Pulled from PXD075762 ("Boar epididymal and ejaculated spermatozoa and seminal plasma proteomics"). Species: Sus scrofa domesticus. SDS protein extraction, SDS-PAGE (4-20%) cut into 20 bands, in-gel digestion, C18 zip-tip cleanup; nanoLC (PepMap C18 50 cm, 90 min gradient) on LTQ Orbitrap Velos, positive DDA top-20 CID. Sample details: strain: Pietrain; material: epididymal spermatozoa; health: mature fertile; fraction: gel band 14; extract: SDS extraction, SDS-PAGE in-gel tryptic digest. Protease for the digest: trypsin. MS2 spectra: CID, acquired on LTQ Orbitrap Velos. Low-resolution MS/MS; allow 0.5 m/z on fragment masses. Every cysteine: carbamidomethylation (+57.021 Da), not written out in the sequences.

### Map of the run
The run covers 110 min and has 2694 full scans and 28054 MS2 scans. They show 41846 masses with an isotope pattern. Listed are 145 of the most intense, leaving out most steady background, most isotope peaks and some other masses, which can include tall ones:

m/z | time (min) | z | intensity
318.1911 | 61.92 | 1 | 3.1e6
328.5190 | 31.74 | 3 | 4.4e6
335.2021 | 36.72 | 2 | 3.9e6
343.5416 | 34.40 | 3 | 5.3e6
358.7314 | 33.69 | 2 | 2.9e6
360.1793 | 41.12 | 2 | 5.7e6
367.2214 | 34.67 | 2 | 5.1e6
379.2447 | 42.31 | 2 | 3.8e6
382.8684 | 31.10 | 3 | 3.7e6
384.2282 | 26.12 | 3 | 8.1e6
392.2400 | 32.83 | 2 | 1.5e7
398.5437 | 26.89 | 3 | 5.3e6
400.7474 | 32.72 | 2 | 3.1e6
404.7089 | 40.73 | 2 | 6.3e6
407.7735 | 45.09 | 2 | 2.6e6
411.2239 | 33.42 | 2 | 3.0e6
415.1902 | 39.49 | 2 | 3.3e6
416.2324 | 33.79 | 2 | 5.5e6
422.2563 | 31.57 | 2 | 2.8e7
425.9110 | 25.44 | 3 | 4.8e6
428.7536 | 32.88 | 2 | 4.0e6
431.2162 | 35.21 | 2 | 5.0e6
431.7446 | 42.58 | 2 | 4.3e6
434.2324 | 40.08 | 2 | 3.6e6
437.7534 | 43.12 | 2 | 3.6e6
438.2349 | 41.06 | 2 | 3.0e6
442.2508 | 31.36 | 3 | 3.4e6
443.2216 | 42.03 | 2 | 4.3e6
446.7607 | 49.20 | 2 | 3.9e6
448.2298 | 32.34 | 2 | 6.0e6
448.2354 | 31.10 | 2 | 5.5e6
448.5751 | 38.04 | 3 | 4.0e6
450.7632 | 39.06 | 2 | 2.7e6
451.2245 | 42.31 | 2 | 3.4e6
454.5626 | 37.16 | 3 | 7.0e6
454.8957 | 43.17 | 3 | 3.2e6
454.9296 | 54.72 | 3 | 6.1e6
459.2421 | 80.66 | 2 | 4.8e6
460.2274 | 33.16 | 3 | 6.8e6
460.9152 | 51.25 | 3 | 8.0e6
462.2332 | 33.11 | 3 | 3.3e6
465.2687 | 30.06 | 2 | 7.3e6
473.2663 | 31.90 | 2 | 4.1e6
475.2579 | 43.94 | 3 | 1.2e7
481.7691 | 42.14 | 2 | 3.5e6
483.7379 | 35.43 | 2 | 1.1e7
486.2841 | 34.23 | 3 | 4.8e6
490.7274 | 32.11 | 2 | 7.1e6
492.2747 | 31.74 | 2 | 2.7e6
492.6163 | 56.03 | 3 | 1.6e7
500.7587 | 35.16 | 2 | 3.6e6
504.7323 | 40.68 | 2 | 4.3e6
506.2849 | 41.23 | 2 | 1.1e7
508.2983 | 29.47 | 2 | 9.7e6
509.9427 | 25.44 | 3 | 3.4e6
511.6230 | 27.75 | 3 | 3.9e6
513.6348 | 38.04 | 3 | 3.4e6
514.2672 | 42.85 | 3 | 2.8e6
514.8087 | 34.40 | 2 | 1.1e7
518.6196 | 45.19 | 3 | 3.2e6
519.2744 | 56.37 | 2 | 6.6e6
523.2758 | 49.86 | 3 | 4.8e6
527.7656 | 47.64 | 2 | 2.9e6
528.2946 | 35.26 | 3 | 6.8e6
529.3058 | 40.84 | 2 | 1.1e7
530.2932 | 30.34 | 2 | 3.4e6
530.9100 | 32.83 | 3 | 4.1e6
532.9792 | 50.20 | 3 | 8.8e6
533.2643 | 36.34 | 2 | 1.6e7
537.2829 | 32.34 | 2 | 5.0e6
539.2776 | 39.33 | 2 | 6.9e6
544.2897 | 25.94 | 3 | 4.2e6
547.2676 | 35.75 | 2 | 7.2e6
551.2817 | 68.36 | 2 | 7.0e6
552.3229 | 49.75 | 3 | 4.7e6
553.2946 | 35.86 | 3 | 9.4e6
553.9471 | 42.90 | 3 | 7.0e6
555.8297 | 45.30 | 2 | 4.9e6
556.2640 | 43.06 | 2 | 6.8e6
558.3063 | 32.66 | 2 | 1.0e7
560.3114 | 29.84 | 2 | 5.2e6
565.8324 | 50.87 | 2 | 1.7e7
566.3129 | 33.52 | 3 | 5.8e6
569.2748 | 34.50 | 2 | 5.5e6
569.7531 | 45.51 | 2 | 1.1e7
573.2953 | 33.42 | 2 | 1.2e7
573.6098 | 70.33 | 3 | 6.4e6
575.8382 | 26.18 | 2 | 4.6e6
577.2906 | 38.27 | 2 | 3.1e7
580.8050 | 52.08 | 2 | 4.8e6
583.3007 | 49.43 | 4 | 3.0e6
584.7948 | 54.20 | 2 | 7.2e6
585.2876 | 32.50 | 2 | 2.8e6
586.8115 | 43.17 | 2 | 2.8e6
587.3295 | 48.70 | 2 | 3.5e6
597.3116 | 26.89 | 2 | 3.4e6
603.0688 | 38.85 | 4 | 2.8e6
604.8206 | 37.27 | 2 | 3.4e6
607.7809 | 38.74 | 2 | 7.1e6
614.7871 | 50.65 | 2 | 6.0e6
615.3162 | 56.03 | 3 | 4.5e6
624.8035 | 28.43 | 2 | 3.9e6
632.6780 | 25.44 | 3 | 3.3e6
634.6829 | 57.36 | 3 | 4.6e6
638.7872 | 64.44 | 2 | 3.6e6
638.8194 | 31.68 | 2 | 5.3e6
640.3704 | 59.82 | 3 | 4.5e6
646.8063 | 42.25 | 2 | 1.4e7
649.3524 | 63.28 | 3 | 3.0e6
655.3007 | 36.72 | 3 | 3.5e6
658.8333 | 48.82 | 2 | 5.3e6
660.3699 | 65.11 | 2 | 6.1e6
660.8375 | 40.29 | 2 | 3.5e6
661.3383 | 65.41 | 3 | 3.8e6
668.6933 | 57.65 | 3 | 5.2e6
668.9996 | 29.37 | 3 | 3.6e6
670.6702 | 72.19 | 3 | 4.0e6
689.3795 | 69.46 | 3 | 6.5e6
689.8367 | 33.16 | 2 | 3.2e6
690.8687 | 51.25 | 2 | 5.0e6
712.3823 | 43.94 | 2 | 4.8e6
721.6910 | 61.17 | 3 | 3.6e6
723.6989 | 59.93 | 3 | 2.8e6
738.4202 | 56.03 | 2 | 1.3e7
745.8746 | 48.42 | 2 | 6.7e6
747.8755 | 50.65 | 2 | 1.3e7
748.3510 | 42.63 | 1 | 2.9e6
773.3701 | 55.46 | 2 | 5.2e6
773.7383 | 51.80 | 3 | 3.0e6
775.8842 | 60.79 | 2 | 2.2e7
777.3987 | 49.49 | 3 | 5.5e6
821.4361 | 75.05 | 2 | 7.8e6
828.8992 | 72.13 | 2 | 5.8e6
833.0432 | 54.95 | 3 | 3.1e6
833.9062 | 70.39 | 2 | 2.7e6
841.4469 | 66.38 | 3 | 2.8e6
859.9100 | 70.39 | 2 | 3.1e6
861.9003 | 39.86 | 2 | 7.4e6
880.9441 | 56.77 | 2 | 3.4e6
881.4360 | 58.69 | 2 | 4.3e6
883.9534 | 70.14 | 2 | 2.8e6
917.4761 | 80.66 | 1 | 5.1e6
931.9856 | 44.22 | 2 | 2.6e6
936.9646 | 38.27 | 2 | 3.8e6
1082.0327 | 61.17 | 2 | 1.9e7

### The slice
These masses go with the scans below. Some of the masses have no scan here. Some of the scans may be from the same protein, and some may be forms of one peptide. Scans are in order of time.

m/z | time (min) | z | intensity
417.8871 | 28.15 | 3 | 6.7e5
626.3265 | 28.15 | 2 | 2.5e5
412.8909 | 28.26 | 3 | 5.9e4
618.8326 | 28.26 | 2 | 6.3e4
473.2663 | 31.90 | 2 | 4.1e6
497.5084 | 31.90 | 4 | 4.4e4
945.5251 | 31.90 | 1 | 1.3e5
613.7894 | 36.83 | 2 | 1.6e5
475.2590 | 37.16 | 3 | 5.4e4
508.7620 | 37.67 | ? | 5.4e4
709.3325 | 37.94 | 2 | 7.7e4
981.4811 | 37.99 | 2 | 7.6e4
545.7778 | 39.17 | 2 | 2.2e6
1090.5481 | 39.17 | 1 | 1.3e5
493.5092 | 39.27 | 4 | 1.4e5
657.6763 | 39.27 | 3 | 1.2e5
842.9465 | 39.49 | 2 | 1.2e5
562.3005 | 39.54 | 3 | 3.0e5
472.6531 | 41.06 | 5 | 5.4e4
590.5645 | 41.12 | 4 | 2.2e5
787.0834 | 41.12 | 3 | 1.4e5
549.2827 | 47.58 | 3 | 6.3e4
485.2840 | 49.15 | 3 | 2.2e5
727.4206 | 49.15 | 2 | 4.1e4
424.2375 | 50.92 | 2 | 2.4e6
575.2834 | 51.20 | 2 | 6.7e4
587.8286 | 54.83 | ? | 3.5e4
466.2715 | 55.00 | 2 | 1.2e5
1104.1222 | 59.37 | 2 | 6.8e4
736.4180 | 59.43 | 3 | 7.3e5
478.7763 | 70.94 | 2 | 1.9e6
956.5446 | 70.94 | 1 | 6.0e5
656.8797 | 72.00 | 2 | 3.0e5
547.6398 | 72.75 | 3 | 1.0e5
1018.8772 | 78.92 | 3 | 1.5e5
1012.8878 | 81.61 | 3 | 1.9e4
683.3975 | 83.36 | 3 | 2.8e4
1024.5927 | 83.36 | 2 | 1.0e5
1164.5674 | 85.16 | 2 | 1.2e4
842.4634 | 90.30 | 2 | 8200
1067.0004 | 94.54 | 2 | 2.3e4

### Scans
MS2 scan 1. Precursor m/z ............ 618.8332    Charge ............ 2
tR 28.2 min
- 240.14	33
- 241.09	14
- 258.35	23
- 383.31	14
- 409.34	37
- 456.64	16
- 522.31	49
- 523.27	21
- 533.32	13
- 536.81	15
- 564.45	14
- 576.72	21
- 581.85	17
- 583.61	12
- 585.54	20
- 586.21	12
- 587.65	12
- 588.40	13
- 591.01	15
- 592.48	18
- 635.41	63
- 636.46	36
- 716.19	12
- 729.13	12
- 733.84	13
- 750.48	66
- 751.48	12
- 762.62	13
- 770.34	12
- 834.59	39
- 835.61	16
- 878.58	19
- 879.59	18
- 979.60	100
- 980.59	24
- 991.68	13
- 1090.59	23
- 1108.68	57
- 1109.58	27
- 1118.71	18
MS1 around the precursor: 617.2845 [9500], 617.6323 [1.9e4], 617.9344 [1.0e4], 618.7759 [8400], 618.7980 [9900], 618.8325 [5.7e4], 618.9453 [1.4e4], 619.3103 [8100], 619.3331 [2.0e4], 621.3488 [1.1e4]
What each peak is:
mz,ion
409.34,y3
522.31,y4
635.41,y5
750.48,y6
878.58,y7
979.60,y8
1108.68,y9
258.35,b2
991.68,b8
1090.59,y9-H2O
240.14,b2-H2O
523.27,y4 isotope
751.48,y6 isotope
980.59,y8 isotope
1109.58,y9 isotope
Putative peptide: KETQDILYAR, probability 0.99

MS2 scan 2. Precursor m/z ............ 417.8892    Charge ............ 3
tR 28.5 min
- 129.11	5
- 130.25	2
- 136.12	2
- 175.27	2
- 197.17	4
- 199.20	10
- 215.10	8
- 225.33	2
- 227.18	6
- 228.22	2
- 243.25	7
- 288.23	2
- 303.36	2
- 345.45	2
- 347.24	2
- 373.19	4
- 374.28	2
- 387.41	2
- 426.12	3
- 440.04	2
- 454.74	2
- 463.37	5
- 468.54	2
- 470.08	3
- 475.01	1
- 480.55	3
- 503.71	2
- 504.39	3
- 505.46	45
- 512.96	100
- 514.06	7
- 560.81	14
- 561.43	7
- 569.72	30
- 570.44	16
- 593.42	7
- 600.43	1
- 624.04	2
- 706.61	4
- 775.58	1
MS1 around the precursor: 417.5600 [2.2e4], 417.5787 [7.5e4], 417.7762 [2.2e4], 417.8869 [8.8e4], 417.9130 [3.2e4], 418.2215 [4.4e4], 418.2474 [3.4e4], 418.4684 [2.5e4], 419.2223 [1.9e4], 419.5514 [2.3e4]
What each peak is:
mz,ion
512.96,y8++
227.18,b2
505.46,b4
129.11,y1-H2O
504.39,y8-H2O++
199.20,a2
Putative peptide: EPFMLFSPRK, probability 0.90

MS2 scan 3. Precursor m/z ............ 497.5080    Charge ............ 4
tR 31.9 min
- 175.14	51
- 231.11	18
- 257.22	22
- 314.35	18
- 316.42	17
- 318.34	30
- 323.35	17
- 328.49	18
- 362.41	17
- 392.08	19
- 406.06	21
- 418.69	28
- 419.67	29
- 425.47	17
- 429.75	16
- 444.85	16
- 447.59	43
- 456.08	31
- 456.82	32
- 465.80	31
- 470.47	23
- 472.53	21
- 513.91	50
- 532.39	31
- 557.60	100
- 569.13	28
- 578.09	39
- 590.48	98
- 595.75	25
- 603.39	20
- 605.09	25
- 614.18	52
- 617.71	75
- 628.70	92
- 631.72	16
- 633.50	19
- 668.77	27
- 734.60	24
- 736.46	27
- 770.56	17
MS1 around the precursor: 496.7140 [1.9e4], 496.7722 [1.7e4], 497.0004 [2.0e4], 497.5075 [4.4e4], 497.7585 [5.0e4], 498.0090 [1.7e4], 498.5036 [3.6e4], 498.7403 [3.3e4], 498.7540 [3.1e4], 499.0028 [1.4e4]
What each peak is:
mz,ion
175.14,y1
532.39,y4
323.35,y5++
392.08,y6++
578.09,y9++
628.70,y10++
419.67,y10+++
734.60,y12++
557.60,y14+++
590.48,y15+++
614.18,y16+++
318.34,b3
633.50,b6
603.39,b11++
472.53,b9-H2O++
513.91,y8++ or y13+++
Putative peptide: M[+15.9949]AVMALVTKDEHLNKDR, probability 0.60; MAVM[+15.9949]ALVTKDEHLNKDR, probability 0.35

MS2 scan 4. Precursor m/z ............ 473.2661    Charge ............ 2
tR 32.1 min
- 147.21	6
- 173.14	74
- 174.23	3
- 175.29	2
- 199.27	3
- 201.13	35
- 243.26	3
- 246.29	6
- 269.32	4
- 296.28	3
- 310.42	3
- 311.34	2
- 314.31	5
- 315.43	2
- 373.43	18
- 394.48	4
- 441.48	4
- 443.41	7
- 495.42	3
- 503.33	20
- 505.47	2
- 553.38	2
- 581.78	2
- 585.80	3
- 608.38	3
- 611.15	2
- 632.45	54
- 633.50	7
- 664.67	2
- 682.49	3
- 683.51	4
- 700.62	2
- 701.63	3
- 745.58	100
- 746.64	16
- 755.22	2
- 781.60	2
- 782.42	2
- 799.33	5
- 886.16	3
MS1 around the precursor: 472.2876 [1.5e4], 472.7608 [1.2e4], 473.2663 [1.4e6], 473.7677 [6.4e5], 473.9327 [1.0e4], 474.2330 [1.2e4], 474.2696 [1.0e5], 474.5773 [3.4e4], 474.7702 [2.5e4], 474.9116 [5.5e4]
What each peak is:
mz,ion
147.21,y1
246.29,y2
503.33,y4
632.45,y5
745.58,y6
373.43,y6++
201.13,b2
314.31,b3
443.41,b4
296.28,b3-H2O
553.38,b5-H2O
682.49,b6-H2O
683.51,b6-NH3
781.60,b7-H2O
173.14,a2
633.50,y5 isotope
746.64,y6 isotope
Putative peptide: SLIEQEVK, probability 0.98

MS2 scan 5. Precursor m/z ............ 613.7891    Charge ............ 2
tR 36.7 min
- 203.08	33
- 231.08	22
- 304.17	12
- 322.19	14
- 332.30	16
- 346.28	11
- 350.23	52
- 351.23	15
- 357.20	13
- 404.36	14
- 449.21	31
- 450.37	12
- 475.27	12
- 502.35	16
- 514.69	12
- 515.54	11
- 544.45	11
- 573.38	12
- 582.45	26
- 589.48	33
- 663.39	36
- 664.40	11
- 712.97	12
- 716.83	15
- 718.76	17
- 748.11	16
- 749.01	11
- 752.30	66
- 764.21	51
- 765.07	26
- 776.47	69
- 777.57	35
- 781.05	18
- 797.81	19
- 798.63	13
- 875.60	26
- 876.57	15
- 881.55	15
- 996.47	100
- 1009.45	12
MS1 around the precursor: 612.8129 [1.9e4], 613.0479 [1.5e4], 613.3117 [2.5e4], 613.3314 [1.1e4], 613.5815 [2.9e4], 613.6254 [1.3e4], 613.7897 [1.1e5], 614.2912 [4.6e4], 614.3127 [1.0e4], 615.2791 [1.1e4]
What each peak is:
mz,ion
502.35,y5
589.48,y6
752.30,y7
881.55,y8
996.47,y9
231.08,b2
346.28,b3
475.27,b4
203.08,a2
Putative peptide: MVDEYSLNAGK, probability 0.99

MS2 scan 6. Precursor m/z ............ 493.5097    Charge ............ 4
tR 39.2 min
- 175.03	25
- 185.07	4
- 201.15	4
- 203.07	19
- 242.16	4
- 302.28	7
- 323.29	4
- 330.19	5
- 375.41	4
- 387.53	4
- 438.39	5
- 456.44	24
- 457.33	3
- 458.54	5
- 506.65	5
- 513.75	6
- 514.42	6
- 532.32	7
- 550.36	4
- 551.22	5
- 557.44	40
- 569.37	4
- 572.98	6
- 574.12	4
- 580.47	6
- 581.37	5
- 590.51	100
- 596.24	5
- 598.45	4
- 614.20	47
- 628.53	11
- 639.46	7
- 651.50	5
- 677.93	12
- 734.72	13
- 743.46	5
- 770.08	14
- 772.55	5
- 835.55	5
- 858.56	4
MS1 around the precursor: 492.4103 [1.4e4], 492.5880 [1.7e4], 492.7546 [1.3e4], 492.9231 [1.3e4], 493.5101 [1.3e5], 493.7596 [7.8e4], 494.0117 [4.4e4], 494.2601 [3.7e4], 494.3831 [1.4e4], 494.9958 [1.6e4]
What each peak is:
mz,ion
175.03,y1
532.32,y4
456.44,y7++
628.53,y10++
677.93,y11++
734.72,y12++
770.08,y13++
835.55,y14++
557.44,y14+++
590.51,y15+++
614.20,y16+++
203.07,b2
302.28,b3
185.07,b2-H2O
Putative peptide: MAVMALVTKDEHLNKDR, probability 0.99

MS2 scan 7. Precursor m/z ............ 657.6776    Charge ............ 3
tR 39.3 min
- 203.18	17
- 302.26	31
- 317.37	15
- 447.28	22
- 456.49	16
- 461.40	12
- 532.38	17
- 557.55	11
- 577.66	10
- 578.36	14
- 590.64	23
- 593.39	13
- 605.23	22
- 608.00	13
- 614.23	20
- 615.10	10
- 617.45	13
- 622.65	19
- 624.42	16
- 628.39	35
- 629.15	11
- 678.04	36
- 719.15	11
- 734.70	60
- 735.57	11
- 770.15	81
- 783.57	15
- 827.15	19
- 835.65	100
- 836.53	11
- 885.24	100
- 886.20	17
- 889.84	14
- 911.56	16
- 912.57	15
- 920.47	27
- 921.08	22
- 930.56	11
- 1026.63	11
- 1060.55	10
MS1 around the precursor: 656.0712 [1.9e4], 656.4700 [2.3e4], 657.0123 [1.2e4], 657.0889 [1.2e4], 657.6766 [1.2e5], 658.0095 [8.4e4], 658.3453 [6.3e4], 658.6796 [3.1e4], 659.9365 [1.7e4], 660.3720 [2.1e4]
The same neutral mass as scan 6, in a different charge state and at about the same time. Shared peaks include that scan's y10++, y11++, y12++, y13++, y14++, y14+++, y15+++ and y16+++.
What each peak is:
mz,ion
532.38,y4
911.56,y7
456.49,y7++
1026.63,y8
628.39,y10++
678.04,y11++
734.70,y12++
770.15,y13++
835.65,y14++
557.55,y14+++
885.24,y15++
590.64,y15+++
920.47,y16++
614.23,y16+++
203.18,b2
302.26,b3
617.45,b6
1060.55,b10
Putative peptide: MAVMALVTKDEHLNKDR, probability 0.99

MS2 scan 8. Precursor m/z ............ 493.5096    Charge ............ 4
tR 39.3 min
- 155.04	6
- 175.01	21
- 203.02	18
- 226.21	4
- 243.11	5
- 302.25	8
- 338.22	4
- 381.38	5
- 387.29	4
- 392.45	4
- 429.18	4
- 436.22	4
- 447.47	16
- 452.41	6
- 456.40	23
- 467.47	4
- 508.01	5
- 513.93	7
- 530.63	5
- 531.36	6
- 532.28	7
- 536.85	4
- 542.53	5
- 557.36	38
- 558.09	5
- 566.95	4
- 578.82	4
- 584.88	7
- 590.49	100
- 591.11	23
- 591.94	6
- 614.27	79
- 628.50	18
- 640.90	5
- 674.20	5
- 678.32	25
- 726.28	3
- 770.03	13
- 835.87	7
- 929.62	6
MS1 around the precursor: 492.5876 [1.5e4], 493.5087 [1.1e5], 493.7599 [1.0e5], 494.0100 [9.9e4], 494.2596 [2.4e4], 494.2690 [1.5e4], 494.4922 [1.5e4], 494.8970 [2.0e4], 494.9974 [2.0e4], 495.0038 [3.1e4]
The same precursor as scan 6 and at about the same time. Shared peaks include scan 6's y4, y7++, y10++, y11++, y13++, y14+++, y15+++ and y16+++.
What each peak is:
mz,ion
175.01,y1
532.28,y4
456.40,y7++
628.50,y10++
678.32,y11++
770.03,y13++
557.36,y14+++
590.49,y15+++
614.27,y16+++
203.02,b2
302.25,b3
Putative peptide: MAVMALVTKDEHLNKDR, probability 0.99

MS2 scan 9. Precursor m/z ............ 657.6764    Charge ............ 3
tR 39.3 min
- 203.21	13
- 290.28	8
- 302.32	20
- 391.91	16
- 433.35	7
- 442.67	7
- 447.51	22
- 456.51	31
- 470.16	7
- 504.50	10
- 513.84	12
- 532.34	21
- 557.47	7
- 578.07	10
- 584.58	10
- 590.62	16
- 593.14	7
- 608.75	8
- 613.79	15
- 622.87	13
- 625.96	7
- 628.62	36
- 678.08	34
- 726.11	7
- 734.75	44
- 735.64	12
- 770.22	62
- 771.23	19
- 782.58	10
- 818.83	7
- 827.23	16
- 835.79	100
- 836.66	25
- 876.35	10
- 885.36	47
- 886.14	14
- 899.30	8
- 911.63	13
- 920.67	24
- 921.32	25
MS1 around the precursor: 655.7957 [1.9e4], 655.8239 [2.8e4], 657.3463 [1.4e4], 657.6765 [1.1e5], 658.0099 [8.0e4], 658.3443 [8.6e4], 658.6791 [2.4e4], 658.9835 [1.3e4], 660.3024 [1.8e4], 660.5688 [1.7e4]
Same neutral mass as scan 8, at another charge and at about the same time. The peaks in common include that scan's b3, y4, y7++, y10++, y11++, y13++, y14+++ and y15+++.
What each peak is:
mz,ion
290.28,y2
532.34,y4
782.58,y6
391.91,y6++
911.63,y7
456.51,y7++
578.07,y9++
628.62,y10++
678.08,y11++
734.75,y12++
770.22,y13++
835.79,y14++
557.47,y14+++
885.36,y15++
590.62,y15+++
920.67,y16++
203.21,b2
302.32,b3
433.35,b4
504.50,b5
899.30,b16++
513.84,y8++ or y13+++
Putative peptide: MAVMALVTKDEHLNKDR, probability 0.99

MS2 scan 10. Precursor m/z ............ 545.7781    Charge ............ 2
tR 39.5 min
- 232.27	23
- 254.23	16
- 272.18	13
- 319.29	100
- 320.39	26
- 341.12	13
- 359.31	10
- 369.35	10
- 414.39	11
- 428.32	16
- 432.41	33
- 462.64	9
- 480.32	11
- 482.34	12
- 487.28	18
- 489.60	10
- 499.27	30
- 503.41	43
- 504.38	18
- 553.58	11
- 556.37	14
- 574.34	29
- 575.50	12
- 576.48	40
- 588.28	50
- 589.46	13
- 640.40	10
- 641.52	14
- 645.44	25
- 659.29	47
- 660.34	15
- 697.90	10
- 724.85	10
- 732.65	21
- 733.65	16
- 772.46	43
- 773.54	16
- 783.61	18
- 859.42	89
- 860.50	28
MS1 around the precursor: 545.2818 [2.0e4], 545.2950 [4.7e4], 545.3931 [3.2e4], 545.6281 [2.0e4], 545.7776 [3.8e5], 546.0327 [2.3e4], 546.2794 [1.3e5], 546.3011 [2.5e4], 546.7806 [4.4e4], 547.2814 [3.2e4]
What each peak is:
mz,ion
232.27,y2
319.29,y3
432.41,y4
503.41,y5
574.34,y6
645.44,y7
732.65,y8
489.60,y11++
272.18,b3
359.31,b4
588.28,b7
659.29,b8
772.46,b9
859.42,b10
414.39,y4-H2O
556.37,y6-H2O
254.23,b3-H2O
341.12,b4-H2O
428.32,b5-H2O
499.27,b6-H2O
504.38,y5 isotope
575.50,y6 isotope
589.46,b7 isotope
660.34,b8 isotope
773.54,b9 isotope
860.50,b10 isotope
Putative peptide: [+42.0106]-ASASSAAALSGR, probability 0.99

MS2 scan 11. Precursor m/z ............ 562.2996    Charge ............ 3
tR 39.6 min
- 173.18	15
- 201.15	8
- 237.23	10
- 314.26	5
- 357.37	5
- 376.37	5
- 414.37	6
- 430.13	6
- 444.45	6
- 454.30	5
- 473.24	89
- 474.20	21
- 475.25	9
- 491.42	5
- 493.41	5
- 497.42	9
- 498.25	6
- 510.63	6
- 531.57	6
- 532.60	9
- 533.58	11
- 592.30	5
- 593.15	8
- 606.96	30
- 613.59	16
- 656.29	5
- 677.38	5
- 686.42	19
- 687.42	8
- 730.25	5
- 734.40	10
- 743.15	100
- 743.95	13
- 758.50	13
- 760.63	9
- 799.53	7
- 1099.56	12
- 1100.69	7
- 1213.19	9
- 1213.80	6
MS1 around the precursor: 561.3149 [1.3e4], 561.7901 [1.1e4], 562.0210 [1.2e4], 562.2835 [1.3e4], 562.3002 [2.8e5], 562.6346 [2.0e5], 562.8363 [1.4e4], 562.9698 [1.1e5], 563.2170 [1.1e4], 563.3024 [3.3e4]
Compared with scan 4, the neutral mass is about 739.36 Da heavier. Recurring here: scan 4's b2 and b3. Moved by the same mass, divided by the ion's charge: that scan's y6++ to 743.15 (y13++ here).
What each peak is:
mz,ion
376.37,y3
473.24,y4
237.23,y4++
758.50,y7
493.41,y9++
686.42,y12++
743.15,y13++
533.58,y14+++
201.15,b2
314.26,b3
1099.56,b10
606.96,b11++
677.38,y12-H2O++
173.18,a2
474.20,y4 isotope
1100.69,b10 isotope
Putative peptide: SLIEQEVKN[+0.9840]GIPSNR, probability 0.95

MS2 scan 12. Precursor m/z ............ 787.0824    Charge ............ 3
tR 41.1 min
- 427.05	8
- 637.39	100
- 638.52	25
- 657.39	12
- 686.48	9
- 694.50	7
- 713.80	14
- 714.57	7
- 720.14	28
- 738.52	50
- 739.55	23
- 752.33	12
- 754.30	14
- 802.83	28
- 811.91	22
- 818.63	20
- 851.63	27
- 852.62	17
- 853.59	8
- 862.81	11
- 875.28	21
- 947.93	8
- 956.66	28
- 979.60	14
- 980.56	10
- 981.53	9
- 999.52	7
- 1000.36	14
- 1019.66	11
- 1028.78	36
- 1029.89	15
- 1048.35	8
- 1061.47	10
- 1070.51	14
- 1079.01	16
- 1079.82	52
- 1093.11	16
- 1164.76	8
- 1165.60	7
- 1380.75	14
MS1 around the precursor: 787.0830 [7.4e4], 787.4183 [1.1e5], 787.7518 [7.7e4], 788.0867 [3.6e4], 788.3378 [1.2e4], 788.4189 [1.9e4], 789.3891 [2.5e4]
What each peak is:
mz,ion
637.39,y5
738.52,y6
851.63,y7
979.60,y8
818.63,y14++
875.28,y15++
956.66,y16++
1000.36,y17++
1028.78,y18++
686.48,y18+++
1079.01,y19++
720.14,y19+++
1164.76,b11
1380.75,b13
811.91,b15++
1093.11,b20++
1019.66,y18-H2O++
638.52,y5 isotope
739.55,y6 isotope
852.62,y7 isotope
980.56,y8 isotope
1165.60,b11 isotope
Putative peptide: TTTGSYIANRVTDKLTPIHDR, probability 0.99

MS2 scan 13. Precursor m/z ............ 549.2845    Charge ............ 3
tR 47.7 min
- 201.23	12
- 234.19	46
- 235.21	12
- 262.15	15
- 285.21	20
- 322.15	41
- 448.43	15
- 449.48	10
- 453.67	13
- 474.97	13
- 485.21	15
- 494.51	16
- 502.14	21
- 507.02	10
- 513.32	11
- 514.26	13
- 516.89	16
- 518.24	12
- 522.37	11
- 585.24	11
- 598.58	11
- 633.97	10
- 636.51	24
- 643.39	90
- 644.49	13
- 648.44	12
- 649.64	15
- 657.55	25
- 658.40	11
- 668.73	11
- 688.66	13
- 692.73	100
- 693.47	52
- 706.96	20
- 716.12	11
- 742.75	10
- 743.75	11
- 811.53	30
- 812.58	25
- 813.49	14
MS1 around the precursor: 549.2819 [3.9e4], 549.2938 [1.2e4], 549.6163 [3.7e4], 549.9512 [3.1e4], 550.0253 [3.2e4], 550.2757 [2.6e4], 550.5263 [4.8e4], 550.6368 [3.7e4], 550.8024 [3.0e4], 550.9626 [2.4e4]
What each peak is:
mz,ion
643.39,y5
322.15,y5++
453.67,y7++
692.73,y11++
262.15,b2
598.58,b10-H2O++
234.19,a2
502.14,y8++ or b8++
Putative peptide: NFPREPYVPLEER, probability 0.50

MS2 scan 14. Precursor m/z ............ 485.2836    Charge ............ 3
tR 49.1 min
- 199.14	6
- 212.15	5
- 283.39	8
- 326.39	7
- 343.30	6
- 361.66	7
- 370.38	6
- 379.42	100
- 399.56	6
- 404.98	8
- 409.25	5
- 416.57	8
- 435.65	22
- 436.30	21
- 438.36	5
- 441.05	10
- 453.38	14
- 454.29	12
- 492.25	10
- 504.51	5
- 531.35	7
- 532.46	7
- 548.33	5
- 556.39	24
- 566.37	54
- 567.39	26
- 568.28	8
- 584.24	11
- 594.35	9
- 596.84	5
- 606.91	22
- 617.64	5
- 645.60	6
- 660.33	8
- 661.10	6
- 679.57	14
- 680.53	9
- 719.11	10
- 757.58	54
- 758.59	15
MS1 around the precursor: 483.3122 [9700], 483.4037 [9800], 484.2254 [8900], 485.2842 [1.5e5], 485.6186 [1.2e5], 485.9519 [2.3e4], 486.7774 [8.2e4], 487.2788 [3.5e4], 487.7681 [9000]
What each peak is:
mz,ion
531.35,y4
660.33,y5
757.58,y6
379.42,y6++
435.65,y7++
492.25,y8++
606.91,y10++
404.98,y10+++
343.30,b3
584.24,b5
566.37,b5-H2O
453.38,b4-H2O or b8-H2O++
556.39,y9++ or a5
567.39,b5-H2O isotope
758.59,y6 isotope
Putative peptide: QLTQLLPEDLRK, probability 0.99

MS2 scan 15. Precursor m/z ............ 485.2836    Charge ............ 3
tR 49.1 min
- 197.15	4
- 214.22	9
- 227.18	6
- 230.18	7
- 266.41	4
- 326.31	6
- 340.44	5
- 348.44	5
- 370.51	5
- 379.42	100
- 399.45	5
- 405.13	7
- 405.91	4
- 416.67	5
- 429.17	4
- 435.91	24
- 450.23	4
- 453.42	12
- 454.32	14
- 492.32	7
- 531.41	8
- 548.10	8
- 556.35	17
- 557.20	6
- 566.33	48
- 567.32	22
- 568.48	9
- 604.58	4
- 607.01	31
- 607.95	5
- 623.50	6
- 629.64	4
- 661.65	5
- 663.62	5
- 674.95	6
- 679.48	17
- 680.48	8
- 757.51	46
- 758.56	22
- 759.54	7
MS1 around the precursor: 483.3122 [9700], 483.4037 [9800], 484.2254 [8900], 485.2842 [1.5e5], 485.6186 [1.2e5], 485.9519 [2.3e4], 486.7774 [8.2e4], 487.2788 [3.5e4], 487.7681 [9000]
The same precursor as scan 14 and at about the same time. The peaks in common include scan 14's y4, y6, y6++, y7++, y8++ and y10++.
What each peak is:
mz,ion
531.41,y4
757.51,y6
379.42,y6++
435.91,y7++
492.32,y8++
607.01,y10++
663.62,y11++
454.32,b4-NH3
566.33,b5-H2O
679.48,b6-H2O
214.22,a2
453.42,b8-H2O++ or b4-H2O
556.35,y9++ or a5
567.32,b5-H2O isotope
680.48,b6-H2O isotope
758.56,y6 isotope
Putative peptide: QLTQLLPEDLRK, probability 0.99

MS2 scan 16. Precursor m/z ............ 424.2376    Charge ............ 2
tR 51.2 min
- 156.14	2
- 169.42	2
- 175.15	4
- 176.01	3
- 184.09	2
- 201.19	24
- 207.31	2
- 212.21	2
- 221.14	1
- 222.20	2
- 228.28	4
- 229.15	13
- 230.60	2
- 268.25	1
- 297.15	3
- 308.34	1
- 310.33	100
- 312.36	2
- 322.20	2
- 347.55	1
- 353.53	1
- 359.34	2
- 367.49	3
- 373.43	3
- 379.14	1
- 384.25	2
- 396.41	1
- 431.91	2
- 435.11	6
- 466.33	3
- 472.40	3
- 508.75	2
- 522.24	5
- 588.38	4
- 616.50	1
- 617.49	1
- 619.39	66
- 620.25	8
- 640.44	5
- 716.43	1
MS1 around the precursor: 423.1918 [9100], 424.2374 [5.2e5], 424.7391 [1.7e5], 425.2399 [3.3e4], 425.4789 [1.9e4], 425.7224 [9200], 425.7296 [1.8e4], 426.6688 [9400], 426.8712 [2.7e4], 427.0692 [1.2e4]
What each peak is: none made
Putative peptide: no reliable match

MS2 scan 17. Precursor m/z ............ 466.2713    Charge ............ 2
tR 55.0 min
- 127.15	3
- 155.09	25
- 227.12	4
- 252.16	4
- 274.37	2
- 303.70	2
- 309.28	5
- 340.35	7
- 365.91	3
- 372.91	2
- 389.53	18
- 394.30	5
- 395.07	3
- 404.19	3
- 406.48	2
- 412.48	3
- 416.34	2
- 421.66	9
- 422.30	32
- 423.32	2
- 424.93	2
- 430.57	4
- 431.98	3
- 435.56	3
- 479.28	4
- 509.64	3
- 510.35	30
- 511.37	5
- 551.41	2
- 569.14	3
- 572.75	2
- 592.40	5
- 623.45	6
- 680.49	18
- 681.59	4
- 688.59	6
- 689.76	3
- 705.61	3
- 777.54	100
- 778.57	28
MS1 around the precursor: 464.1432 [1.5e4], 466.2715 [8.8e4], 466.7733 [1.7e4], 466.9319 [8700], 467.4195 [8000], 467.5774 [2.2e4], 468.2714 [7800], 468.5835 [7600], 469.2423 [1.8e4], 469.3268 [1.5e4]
What each peak is:
mz,ion
227.12,y2
340.35,y3
510.35,y5
623.45,y6
680.49,y7
777.54,y8
389.53,y8++
155.09,b2
252.16,b3
309.28,b4
422.30,b5
479.28,b6
592.40,b7
705.61,b8
127.15,a2
394.30,a5
423.32,b5 isotope
511.37,y5 isotope
681.59,y7 isotope
778.57,y8 isotope
Putative peptide: GPPGLGLLHA, probability 0.99

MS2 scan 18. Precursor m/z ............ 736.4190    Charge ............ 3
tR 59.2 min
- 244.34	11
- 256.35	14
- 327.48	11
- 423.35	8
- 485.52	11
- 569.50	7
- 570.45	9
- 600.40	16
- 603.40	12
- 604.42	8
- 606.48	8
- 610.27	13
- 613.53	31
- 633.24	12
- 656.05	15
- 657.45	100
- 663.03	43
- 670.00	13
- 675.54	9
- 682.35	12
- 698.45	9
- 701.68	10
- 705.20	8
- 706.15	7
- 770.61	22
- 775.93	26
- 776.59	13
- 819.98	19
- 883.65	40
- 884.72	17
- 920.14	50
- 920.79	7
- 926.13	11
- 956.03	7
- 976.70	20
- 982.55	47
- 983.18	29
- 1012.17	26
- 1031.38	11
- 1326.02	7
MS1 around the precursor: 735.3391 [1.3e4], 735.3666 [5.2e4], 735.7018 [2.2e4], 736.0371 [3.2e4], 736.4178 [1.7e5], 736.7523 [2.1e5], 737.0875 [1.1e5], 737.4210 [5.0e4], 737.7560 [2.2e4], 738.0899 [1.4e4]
What each peak is:
mz,ion
244.34,y2
485.52,y4
600.40,y5
657.45,y6
770.61,y7
883.65,y8
982.55,y9
698.45,y12++
819.98,y15++
920.14,y17++
976.70,y18++
1012.17,y19++
675.54,y19+++
256.35,b3
569.50,b6
613.53,b12++
663.03,b13++
775.93,b15++
926.13,b18++
1031.38,b20++
423.35,y11+++ or b5-NH3
Putative peptide: LAAIAESGVERQVLLGDQIPK, probability 0.99

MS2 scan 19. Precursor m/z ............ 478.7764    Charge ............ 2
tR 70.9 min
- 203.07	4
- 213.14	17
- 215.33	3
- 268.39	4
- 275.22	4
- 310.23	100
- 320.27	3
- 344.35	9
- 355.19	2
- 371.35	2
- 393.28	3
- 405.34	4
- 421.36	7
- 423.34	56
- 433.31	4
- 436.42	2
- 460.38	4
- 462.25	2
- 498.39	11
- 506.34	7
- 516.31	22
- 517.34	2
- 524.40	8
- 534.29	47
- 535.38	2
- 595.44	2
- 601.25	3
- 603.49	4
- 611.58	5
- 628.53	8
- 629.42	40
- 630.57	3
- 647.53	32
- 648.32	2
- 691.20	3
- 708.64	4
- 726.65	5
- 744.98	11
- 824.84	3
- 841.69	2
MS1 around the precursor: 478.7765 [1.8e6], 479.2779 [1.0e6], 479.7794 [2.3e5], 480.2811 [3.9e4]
What each peak is:
mz,ion
213.14,y2
310.23,y3
423.34,y4
524.40,y5
595.44,y6
433.31,b4
534.29,b5
647.53,b6
841.69,b8
344.35,b3-H2O
516.31,b5-H2O
629.42,b6-H2O
517.34,b5-H2O isotope
535.38,b5 isotope
630.57,b6-H2O isotope
Putative peptide: FTIATLPPP, probability 0.99

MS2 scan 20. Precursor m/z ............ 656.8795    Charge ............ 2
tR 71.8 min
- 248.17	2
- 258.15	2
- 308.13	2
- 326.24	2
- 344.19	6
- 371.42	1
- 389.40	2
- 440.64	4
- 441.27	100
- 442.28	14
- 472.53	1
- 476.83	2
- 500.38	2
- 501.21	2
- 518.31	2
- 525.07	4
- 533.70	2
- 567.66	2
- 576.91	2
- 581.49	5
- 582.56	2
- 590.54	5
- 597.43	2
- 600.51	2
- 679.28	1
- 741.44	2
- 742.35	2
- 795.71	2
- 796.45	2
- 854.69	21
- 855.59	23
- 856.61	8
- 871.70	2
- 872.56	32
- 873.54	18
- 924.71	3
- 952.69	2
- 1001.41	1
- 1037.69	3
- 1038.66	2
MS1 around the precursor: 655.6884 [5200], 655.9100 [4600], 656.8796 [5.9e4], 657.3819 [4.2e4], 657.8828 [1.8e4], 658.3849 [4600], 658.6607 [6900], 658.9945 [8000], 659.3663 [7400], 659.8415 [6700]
What each peak is:
mz,ion
344.19,y3
441.27,y4
924.71,y8
1037.69,y9
518.31,b4
872.56,b7
590.54,b10++
258.15,b2-H2O
741.44,b6-H2O
854.69,b7-H2O
855.59,b7-NH3
952.69,b8-NH3
248.17,a2
442.28,y4 isotope
856.61,b7-NH3 isotope
873.54,b7 isotope
Putative peptide: QFIEKLLPPID, probability 0.99

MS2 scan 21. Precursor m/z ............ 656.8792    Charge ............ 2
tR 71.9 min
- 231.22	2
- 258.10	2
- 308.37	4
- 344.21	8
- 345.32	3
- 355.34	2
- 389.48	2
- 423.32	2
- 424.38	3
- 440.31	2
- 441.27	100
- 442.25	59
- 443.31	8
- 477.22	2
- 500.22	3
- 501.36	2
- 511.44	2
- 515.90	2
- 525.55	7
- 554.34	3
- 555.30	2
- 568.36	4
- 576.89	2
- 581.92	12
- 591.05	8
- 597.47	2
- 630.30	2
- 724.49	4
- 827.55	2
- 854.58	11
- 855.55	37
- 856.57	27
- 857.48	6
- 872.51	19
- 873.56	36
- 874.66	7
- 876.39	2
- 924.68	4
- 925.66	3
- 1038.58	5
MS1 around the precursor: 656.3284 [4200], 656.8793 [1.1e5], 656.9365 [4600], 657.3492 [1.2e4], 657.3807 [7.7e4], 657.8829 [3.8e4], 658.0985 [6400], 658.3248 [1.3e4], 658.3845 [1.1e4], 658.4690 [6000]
The same precursor as scan 20 and at about the same time. The peaks in common include that scan's b7, y3, y4 and y8.
What each peak is:
mz,ion
344.21,y3
441.27,y4
554.34,y5
924.68,y8
872.51,b7
423.32,y4-H2O
258.10,b2-H2O
500.22,b4-H2O
854.58,b7-H2O
855.55,b7-NH3
1038.58,a9
Putative peptide: QFIEKLLPPID, probability 0.90

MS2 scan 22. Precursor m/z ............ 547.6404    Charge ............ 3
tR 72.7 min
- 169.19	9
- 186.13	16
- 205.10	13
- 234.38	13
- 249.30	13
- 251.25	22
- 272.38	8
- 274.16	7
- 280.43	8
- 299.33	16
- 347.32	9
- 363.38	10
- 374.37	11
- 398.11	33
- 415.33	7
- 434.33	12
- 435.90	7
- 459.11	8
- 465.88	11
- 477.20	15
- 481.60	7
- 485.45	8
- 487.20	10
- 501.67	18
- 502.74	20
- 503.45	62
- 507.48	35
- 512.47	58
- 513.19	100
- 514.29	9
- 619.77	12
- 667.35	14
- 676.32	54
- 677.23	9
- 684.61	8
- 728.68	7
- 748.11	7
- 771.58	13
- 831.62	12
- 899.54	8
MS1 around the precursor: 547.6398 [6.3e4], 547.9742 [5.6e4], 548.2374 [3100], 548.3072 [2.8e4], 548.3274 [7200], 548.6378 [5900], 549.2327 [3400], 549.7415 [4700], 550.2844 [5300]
What each peak is: none made
Putative peptide: unassigned

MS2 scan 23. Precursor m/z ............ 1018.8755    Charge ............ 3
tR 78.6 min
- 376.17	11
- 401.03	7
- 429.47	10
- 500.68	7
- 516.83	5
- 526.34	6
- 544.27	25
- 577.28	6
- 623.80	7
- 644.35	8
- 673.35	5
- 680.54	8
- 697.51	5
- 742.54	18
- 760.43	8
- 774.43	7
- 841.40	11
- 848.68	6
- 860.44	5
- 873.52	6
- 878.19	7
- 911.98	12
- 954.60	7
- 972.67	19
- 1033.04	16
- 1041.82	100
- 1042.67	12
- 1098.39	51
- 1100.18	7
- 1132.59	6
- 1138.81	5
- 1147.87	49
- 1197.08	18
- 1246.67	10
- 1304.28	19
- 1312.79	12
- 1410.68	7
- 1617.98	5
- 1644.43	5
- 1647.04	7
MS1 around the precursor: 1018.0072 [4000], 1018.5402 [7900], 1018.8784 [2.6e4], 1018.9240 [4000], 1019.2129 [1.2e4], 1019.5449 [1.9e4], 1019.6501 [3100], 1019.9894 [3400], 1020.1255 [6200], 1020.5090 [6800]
What each peak is:
mz,ion
742.54,y13++
526.34,b5
673.35,b6
1098.39,b19++
841.40,y8-H2O
972.67,b9 or y9
1033.04,b18-H2O++ or y18-H2O++
1041.82,y18++ or b18++
Putative peptide: GLLKNFLGEHPHDLIQNRLAEESAPQK, probability 0.60

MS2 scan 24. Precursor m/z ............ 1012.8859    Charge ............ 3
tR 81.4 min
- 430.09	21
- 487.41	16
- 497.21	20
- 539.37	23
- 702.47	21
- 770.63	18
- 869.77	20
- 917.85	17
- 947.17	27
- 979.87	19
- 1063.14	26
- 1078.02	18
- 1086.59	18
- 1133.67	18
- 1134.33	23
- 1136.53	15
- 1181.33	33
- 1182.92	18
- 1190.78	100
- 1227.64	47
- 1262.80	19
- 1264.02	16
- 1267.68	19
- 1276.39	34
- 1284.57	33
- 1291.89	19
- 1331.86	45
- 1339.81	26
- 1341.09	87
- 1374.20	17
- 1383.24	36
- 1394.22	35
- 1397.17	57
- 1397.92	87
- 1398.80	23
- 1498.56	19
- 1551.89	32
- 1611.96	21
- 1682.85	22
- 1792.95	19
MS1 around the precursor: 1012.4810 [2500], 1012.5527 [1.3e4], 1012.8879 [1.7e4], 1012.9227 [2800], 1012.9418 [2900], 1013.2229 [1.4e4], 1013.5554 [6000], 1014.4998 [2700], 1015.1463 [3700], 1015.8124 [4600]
What each peak is:
mz,ion
770.63,y7
1551.89,y14
1397.92,b15
1133.67,b23++
1276.39,b26++
1397.17,b28++
1181.33,b24-H2O++
1398.80,b15 isotope
Putative peptide: DGSSGGVIRLAAIAESGVERQVLLGDQIPK isolated at M+1, probability 0.20; DGSSGGVIRLAAIAESGVERQ[+0.9840]VLLGDQIPK, probability 0.05

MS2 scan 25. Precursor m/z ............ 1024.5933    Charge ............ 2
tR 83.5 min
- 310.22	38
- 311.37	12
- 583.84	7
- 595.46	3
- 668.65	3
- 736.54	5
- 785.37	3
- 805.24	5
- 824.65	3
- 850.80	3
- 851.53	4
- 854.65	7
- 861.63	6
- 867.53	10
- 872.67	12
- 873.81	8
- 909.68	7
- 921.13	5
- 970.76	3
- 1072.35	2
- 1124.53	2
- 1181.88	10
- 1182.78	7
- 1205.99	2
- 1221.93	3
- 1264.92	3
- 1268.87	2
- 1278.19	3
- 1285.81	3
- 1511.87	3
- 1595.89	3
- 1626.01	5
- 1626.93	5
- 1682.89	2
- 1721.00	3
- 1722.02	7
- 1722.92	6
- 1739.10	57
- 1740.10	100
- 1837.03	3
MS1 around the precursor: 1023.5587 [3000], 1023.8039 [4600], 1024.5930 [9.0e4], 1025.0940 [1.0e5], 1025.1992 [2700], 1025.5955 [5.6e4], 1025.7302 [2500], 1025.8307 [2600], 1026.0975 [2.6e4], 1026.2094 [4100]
Relative to scan 19, the neutral mass is about 1091.63 Da heavier. Recurring here: that scan's y3 and y6. Moved by the same mass: that scan's b5 to 1626.01 (b15 here), b6 to 1739.10 (b16 here).
What each peak is:
mz,ion
310.22,y3
595.46,y6
1181.88,y11
854.65,y16++
867.53,b8
1626.01,b15
1739.10,b16
736.54,b7-H2O
1721.00,b16-H2O
1722.02,b16-NH3
1182.78,y11 isotope
1626.93,b15 isotope
1722.92,b16-NH3 isotope
Putative peptide: QVLLGDQIPKFTIATLPPP, probability 0.90

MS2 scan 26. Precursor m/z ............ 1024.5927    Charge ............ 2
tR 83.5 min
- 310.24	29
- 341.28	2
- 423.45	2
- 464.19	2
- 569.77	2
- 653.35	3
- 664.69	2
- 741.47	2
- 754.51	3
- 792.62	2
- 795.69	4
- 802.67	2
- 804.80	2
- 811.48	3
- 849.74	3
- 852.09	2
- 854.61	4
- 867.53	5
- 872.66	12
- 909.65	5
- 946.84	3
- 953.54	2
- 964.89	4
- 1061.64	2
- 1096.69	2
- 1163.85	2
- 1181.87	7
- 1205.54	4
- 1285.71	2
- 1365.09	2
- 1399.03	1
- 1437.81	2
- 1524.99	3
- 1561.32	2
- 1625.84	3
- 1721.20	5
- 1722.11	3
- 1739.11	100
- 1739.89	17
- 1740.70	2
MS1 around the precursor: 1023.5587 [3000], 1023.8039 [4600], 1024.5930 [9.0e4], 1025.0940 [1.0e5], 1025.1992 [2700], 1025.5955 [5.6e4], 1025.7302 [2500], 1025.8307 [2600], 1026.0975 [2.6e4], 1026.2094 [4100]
The same precursor as scan 25 and at about the same time. Recurring here: that scan's b8, b16, y3, y11 and y16++.
What each peak is:
mz,ion
310.24,y3
1181.87,y11
854.61,y16++
341.28,b3
754.51,b7
867.53,b8
1524.99,b14
1739.11,b16
792.62,y8-NH3
1163.85,y11-H2O
849.74,b8-H2O
1721.20,b16-H2O
Putative peptide: QVLLGDQIPKFTIATLPPP, probability 0.90

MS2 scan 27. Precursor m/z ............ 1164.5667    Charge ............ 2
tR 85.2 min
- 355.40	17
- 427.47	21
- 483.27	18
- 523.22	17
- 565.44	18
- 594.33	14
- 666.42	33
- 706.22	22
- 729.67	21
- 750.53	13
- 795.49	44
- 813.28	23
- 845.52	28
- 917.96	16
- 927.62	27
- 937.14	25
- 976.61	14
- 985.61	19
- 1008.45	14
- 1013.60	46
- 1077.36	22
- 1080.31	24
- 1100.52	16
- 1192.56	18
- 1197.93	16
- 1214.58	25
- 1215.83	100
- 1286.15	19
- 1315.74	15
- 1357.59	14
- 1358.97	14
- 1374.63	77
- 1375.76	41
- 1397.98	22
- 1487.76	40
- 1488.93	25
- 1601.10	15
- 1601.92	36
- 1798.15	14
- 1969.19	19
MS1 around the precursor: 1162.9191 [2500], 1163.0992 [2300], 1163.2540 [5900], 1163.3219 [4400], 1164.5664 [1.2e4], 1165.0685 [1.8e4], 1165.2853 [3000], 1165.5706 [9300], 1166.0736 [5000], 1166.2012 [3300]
What each peak is:
mz,ion
565.44,y5
666.42,y6
1013.60,y9
1100.52,y10
1214.58,y12
1374.63,y13
1487.76,y14
1315.74,b13
795.49,y7-H2O
1357.59,y13-NH3
1375.76,y13 isotope
1488.93,y14 isotope
Putative peptide: TDVAQNVLLCGGSSLFTGFEGR, probability 0.90

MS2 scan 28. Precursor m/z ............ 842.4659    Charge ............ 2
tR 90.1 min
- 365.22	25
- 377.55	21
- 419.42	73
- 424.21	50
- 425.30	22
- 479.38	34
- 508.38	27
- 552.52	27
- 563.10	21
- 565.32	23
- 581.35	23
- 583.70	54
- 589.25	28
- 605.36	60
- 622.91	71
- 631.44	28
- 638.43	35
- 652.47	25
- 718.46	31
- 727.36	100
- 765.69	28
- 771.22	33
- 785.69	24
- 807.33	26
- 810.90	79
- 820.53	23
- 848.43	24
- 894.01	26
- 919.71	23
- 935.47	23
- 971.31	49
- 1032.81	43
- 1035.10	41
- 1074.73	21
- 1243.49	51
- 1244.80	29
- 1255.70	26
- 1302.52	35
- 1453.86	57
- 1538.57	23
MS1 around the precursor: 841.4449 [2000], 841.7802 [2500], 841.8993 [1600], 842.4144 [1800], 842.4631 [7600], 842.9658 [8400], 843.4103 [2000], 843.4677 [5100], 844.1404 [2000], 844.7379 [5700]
What each peak is: none made
Putative peptide: no peptide assigned

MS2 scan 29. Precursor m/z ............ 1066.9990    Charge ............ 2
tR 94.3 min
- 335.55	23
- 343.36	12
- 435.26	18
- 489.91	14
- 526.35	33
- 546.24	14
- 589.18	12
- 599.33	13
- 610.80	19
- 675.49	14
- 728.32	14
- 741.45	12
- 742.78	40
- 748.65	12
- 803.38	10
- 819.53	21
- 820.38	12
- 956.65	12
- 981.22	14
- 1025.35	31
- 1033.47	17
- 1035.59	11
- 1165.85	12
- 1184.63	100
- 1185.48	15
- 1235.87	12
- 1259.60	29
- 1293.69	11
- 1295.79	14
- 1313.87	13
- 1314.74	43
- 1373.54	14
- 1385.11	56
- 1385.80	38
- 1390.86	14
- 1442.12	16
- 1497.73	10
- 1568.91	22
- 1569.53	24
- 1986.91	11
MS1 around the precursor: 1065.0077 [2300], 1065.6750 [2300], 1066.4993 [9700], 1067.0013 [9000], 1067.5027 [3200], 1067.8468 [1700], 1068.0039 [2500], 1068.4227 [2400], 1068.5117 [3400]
What each peak is: none made
Putative peptide: not identified

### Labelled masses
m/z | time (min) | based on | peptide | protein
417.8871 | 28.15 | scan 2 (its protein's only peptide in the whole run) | EPFMLFSPRK | unspecific monooxygenase (A0A8D1TJ99) (rests on one peptide)
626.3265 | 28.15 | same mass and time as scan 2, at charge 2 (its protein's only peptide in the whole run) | EPFMLFSPRK | unspecific monooxygenase (A0A8D1TJ99) (rests on one peptide)
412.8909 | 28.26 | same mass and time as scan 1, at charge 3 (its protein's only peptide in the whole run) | KETQDILYAR | Citramalyl-CoA lyase, mitochondrial (A0A480Y411) (rests on one peptide)
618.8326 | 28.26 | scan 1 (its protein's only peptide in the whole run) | KETQDILYAR | Citramalyl-CoA lyase, mitochondrial (A0A480Y411) (rests on one peptide)
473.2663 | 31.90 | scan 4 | SLIEQEVK | LYPLA1
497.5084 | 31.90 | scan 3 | M[+15.9949]AVMALVTKDEHLNKDR (site uncertain) | 5'-deoxynucleotidase HDDC2 (A0A8D0T1G1)
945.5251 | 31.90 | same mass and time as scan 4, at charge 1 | SLIEQEVK | LYPLA1
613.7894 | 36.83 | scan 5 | MVDEYSLNAGK | HKDC1
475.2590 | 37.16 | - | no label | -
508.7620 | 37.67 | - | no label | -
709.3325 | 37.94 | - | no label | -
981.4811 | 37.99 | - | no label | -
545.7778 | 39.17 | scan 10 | [+42.0106]-ASASSAAALSGR | 5'-deoxynucleotidase HDDC2 (A0A8D0T1G1)
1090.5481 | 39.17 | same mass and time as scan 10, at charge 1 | [+42.0106]-ASASSAAALSGR | 5'-deoxynucleotidase HDDC2 (A0A8D0T1G1)
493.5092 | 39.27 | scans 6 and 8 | MAVMALVTKDEHLNKDR | 5'-deoxynucleotidase HDDC2 (A0A8D0T1G1)
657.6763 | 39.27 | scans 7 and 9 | MAVMALVTKDEHLNKDR | 5'-deoxynucleotidase HDDC2 (A0A8D0T1G1)
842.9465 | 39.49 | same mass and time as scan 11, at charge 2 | SLIEQEVKN[+0.9840]GIPSNR | LYPLA1
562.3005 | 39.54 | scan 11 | SLIEQEVKN[+0.9840]GIPSNR | LYPLA1
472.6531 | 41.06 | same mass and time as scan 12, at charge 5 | TTTGSYIANRVTDKLTPIHDR | PSMB6
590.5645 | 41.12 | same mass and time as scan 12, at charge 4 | TTTGSYIANRVTDKLTPIHDR | PSMB6
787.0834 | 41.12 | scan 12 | TTTGSYIANRVTDKLTPIHDR | PSMB6
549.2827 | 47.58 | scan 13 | NFPREPYVPLEER (only a guess) | NT5C, if the peptide is right
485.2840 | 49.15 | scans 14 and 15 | QLTQLLPEDLRK | 5'-deoxynucleotidase HDDC2 (A0A8D0T1G1)
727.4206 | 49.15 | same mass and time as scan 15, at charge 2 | QLTQLLPEDLRK | 5'-deoxynucleotidase HDDC2 (A0A8D0T1G1)
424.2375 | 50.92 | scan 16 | no label | -
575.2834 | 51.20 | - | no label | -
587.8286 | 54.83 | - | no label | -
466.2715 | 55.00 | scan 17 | GPPGLGLLHA | NT5C
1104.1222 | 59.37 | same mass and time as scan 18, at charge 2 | LAAIAESGVERQVLLGDQIPK | PSMB6
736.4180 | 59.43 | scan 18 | LAAIAESGVERQVLLGDQIPK | PSMB6
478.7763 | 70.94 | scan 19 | FTIATLPPP | PSMB6
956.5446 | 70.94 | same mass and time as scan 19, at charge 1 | FTIATLPPP | PSMB6
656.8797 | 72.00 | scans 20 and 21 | QFIEKLLPPID | LYPLA1
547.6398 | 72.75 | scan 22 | no label | -
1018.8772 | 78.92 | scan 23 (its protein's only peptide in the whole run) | GLLKNFLGEHPHDLIQNRLAEESAPQK (uncertain) | Peptidase A1 domain-containing protein (A0A8D0ZF91), if the peptide is right (rests on one peptide)
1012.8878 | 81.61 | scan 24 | DGSSGGVIRLAAIAESGVERQVLLGDQIPK isolated at M+1 (only a guess) | PSMB6, if the peptide is right
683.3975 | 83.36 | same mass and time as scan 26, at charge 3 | QVLLGDQIPKFTIATLPPP | PSMB6
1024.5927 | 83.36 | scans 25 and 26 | QVLLGDQIPKFTIATLPPP | PSMB6
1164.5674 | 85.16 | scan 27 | TDVAQNVLLCGGSSLFTGFEGR | ACTL9
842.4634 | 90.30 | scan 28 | no label | -
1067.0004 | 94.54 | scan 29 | no label | -

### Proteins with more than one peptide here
- Scans 3, 6, 7, 8, 9, 10, 14 and 15: 3 peptides of 5'-deoxynucleotidase HDDC2 (A0A8D0T1G1). These scans cover residues 2-13, 54-70 and 109-120 of its 209 residues.
- Scans 4, 11, 20 and 21: 3 peptides of Acyl-protein thioesterase 1 (LYPLA1, A0A0B8RTH9). These scans cover residues 98-112 and 220-230 of its 230 residues.
- Scans 12, 18, 19, 25 and 26: 4 peptides of Proteasome subunit beta (PSMB6, A0A8D1LQV4). These scans cover residues 56-76 and 212-241 of its 241 residues. Scan 24 may belong here too.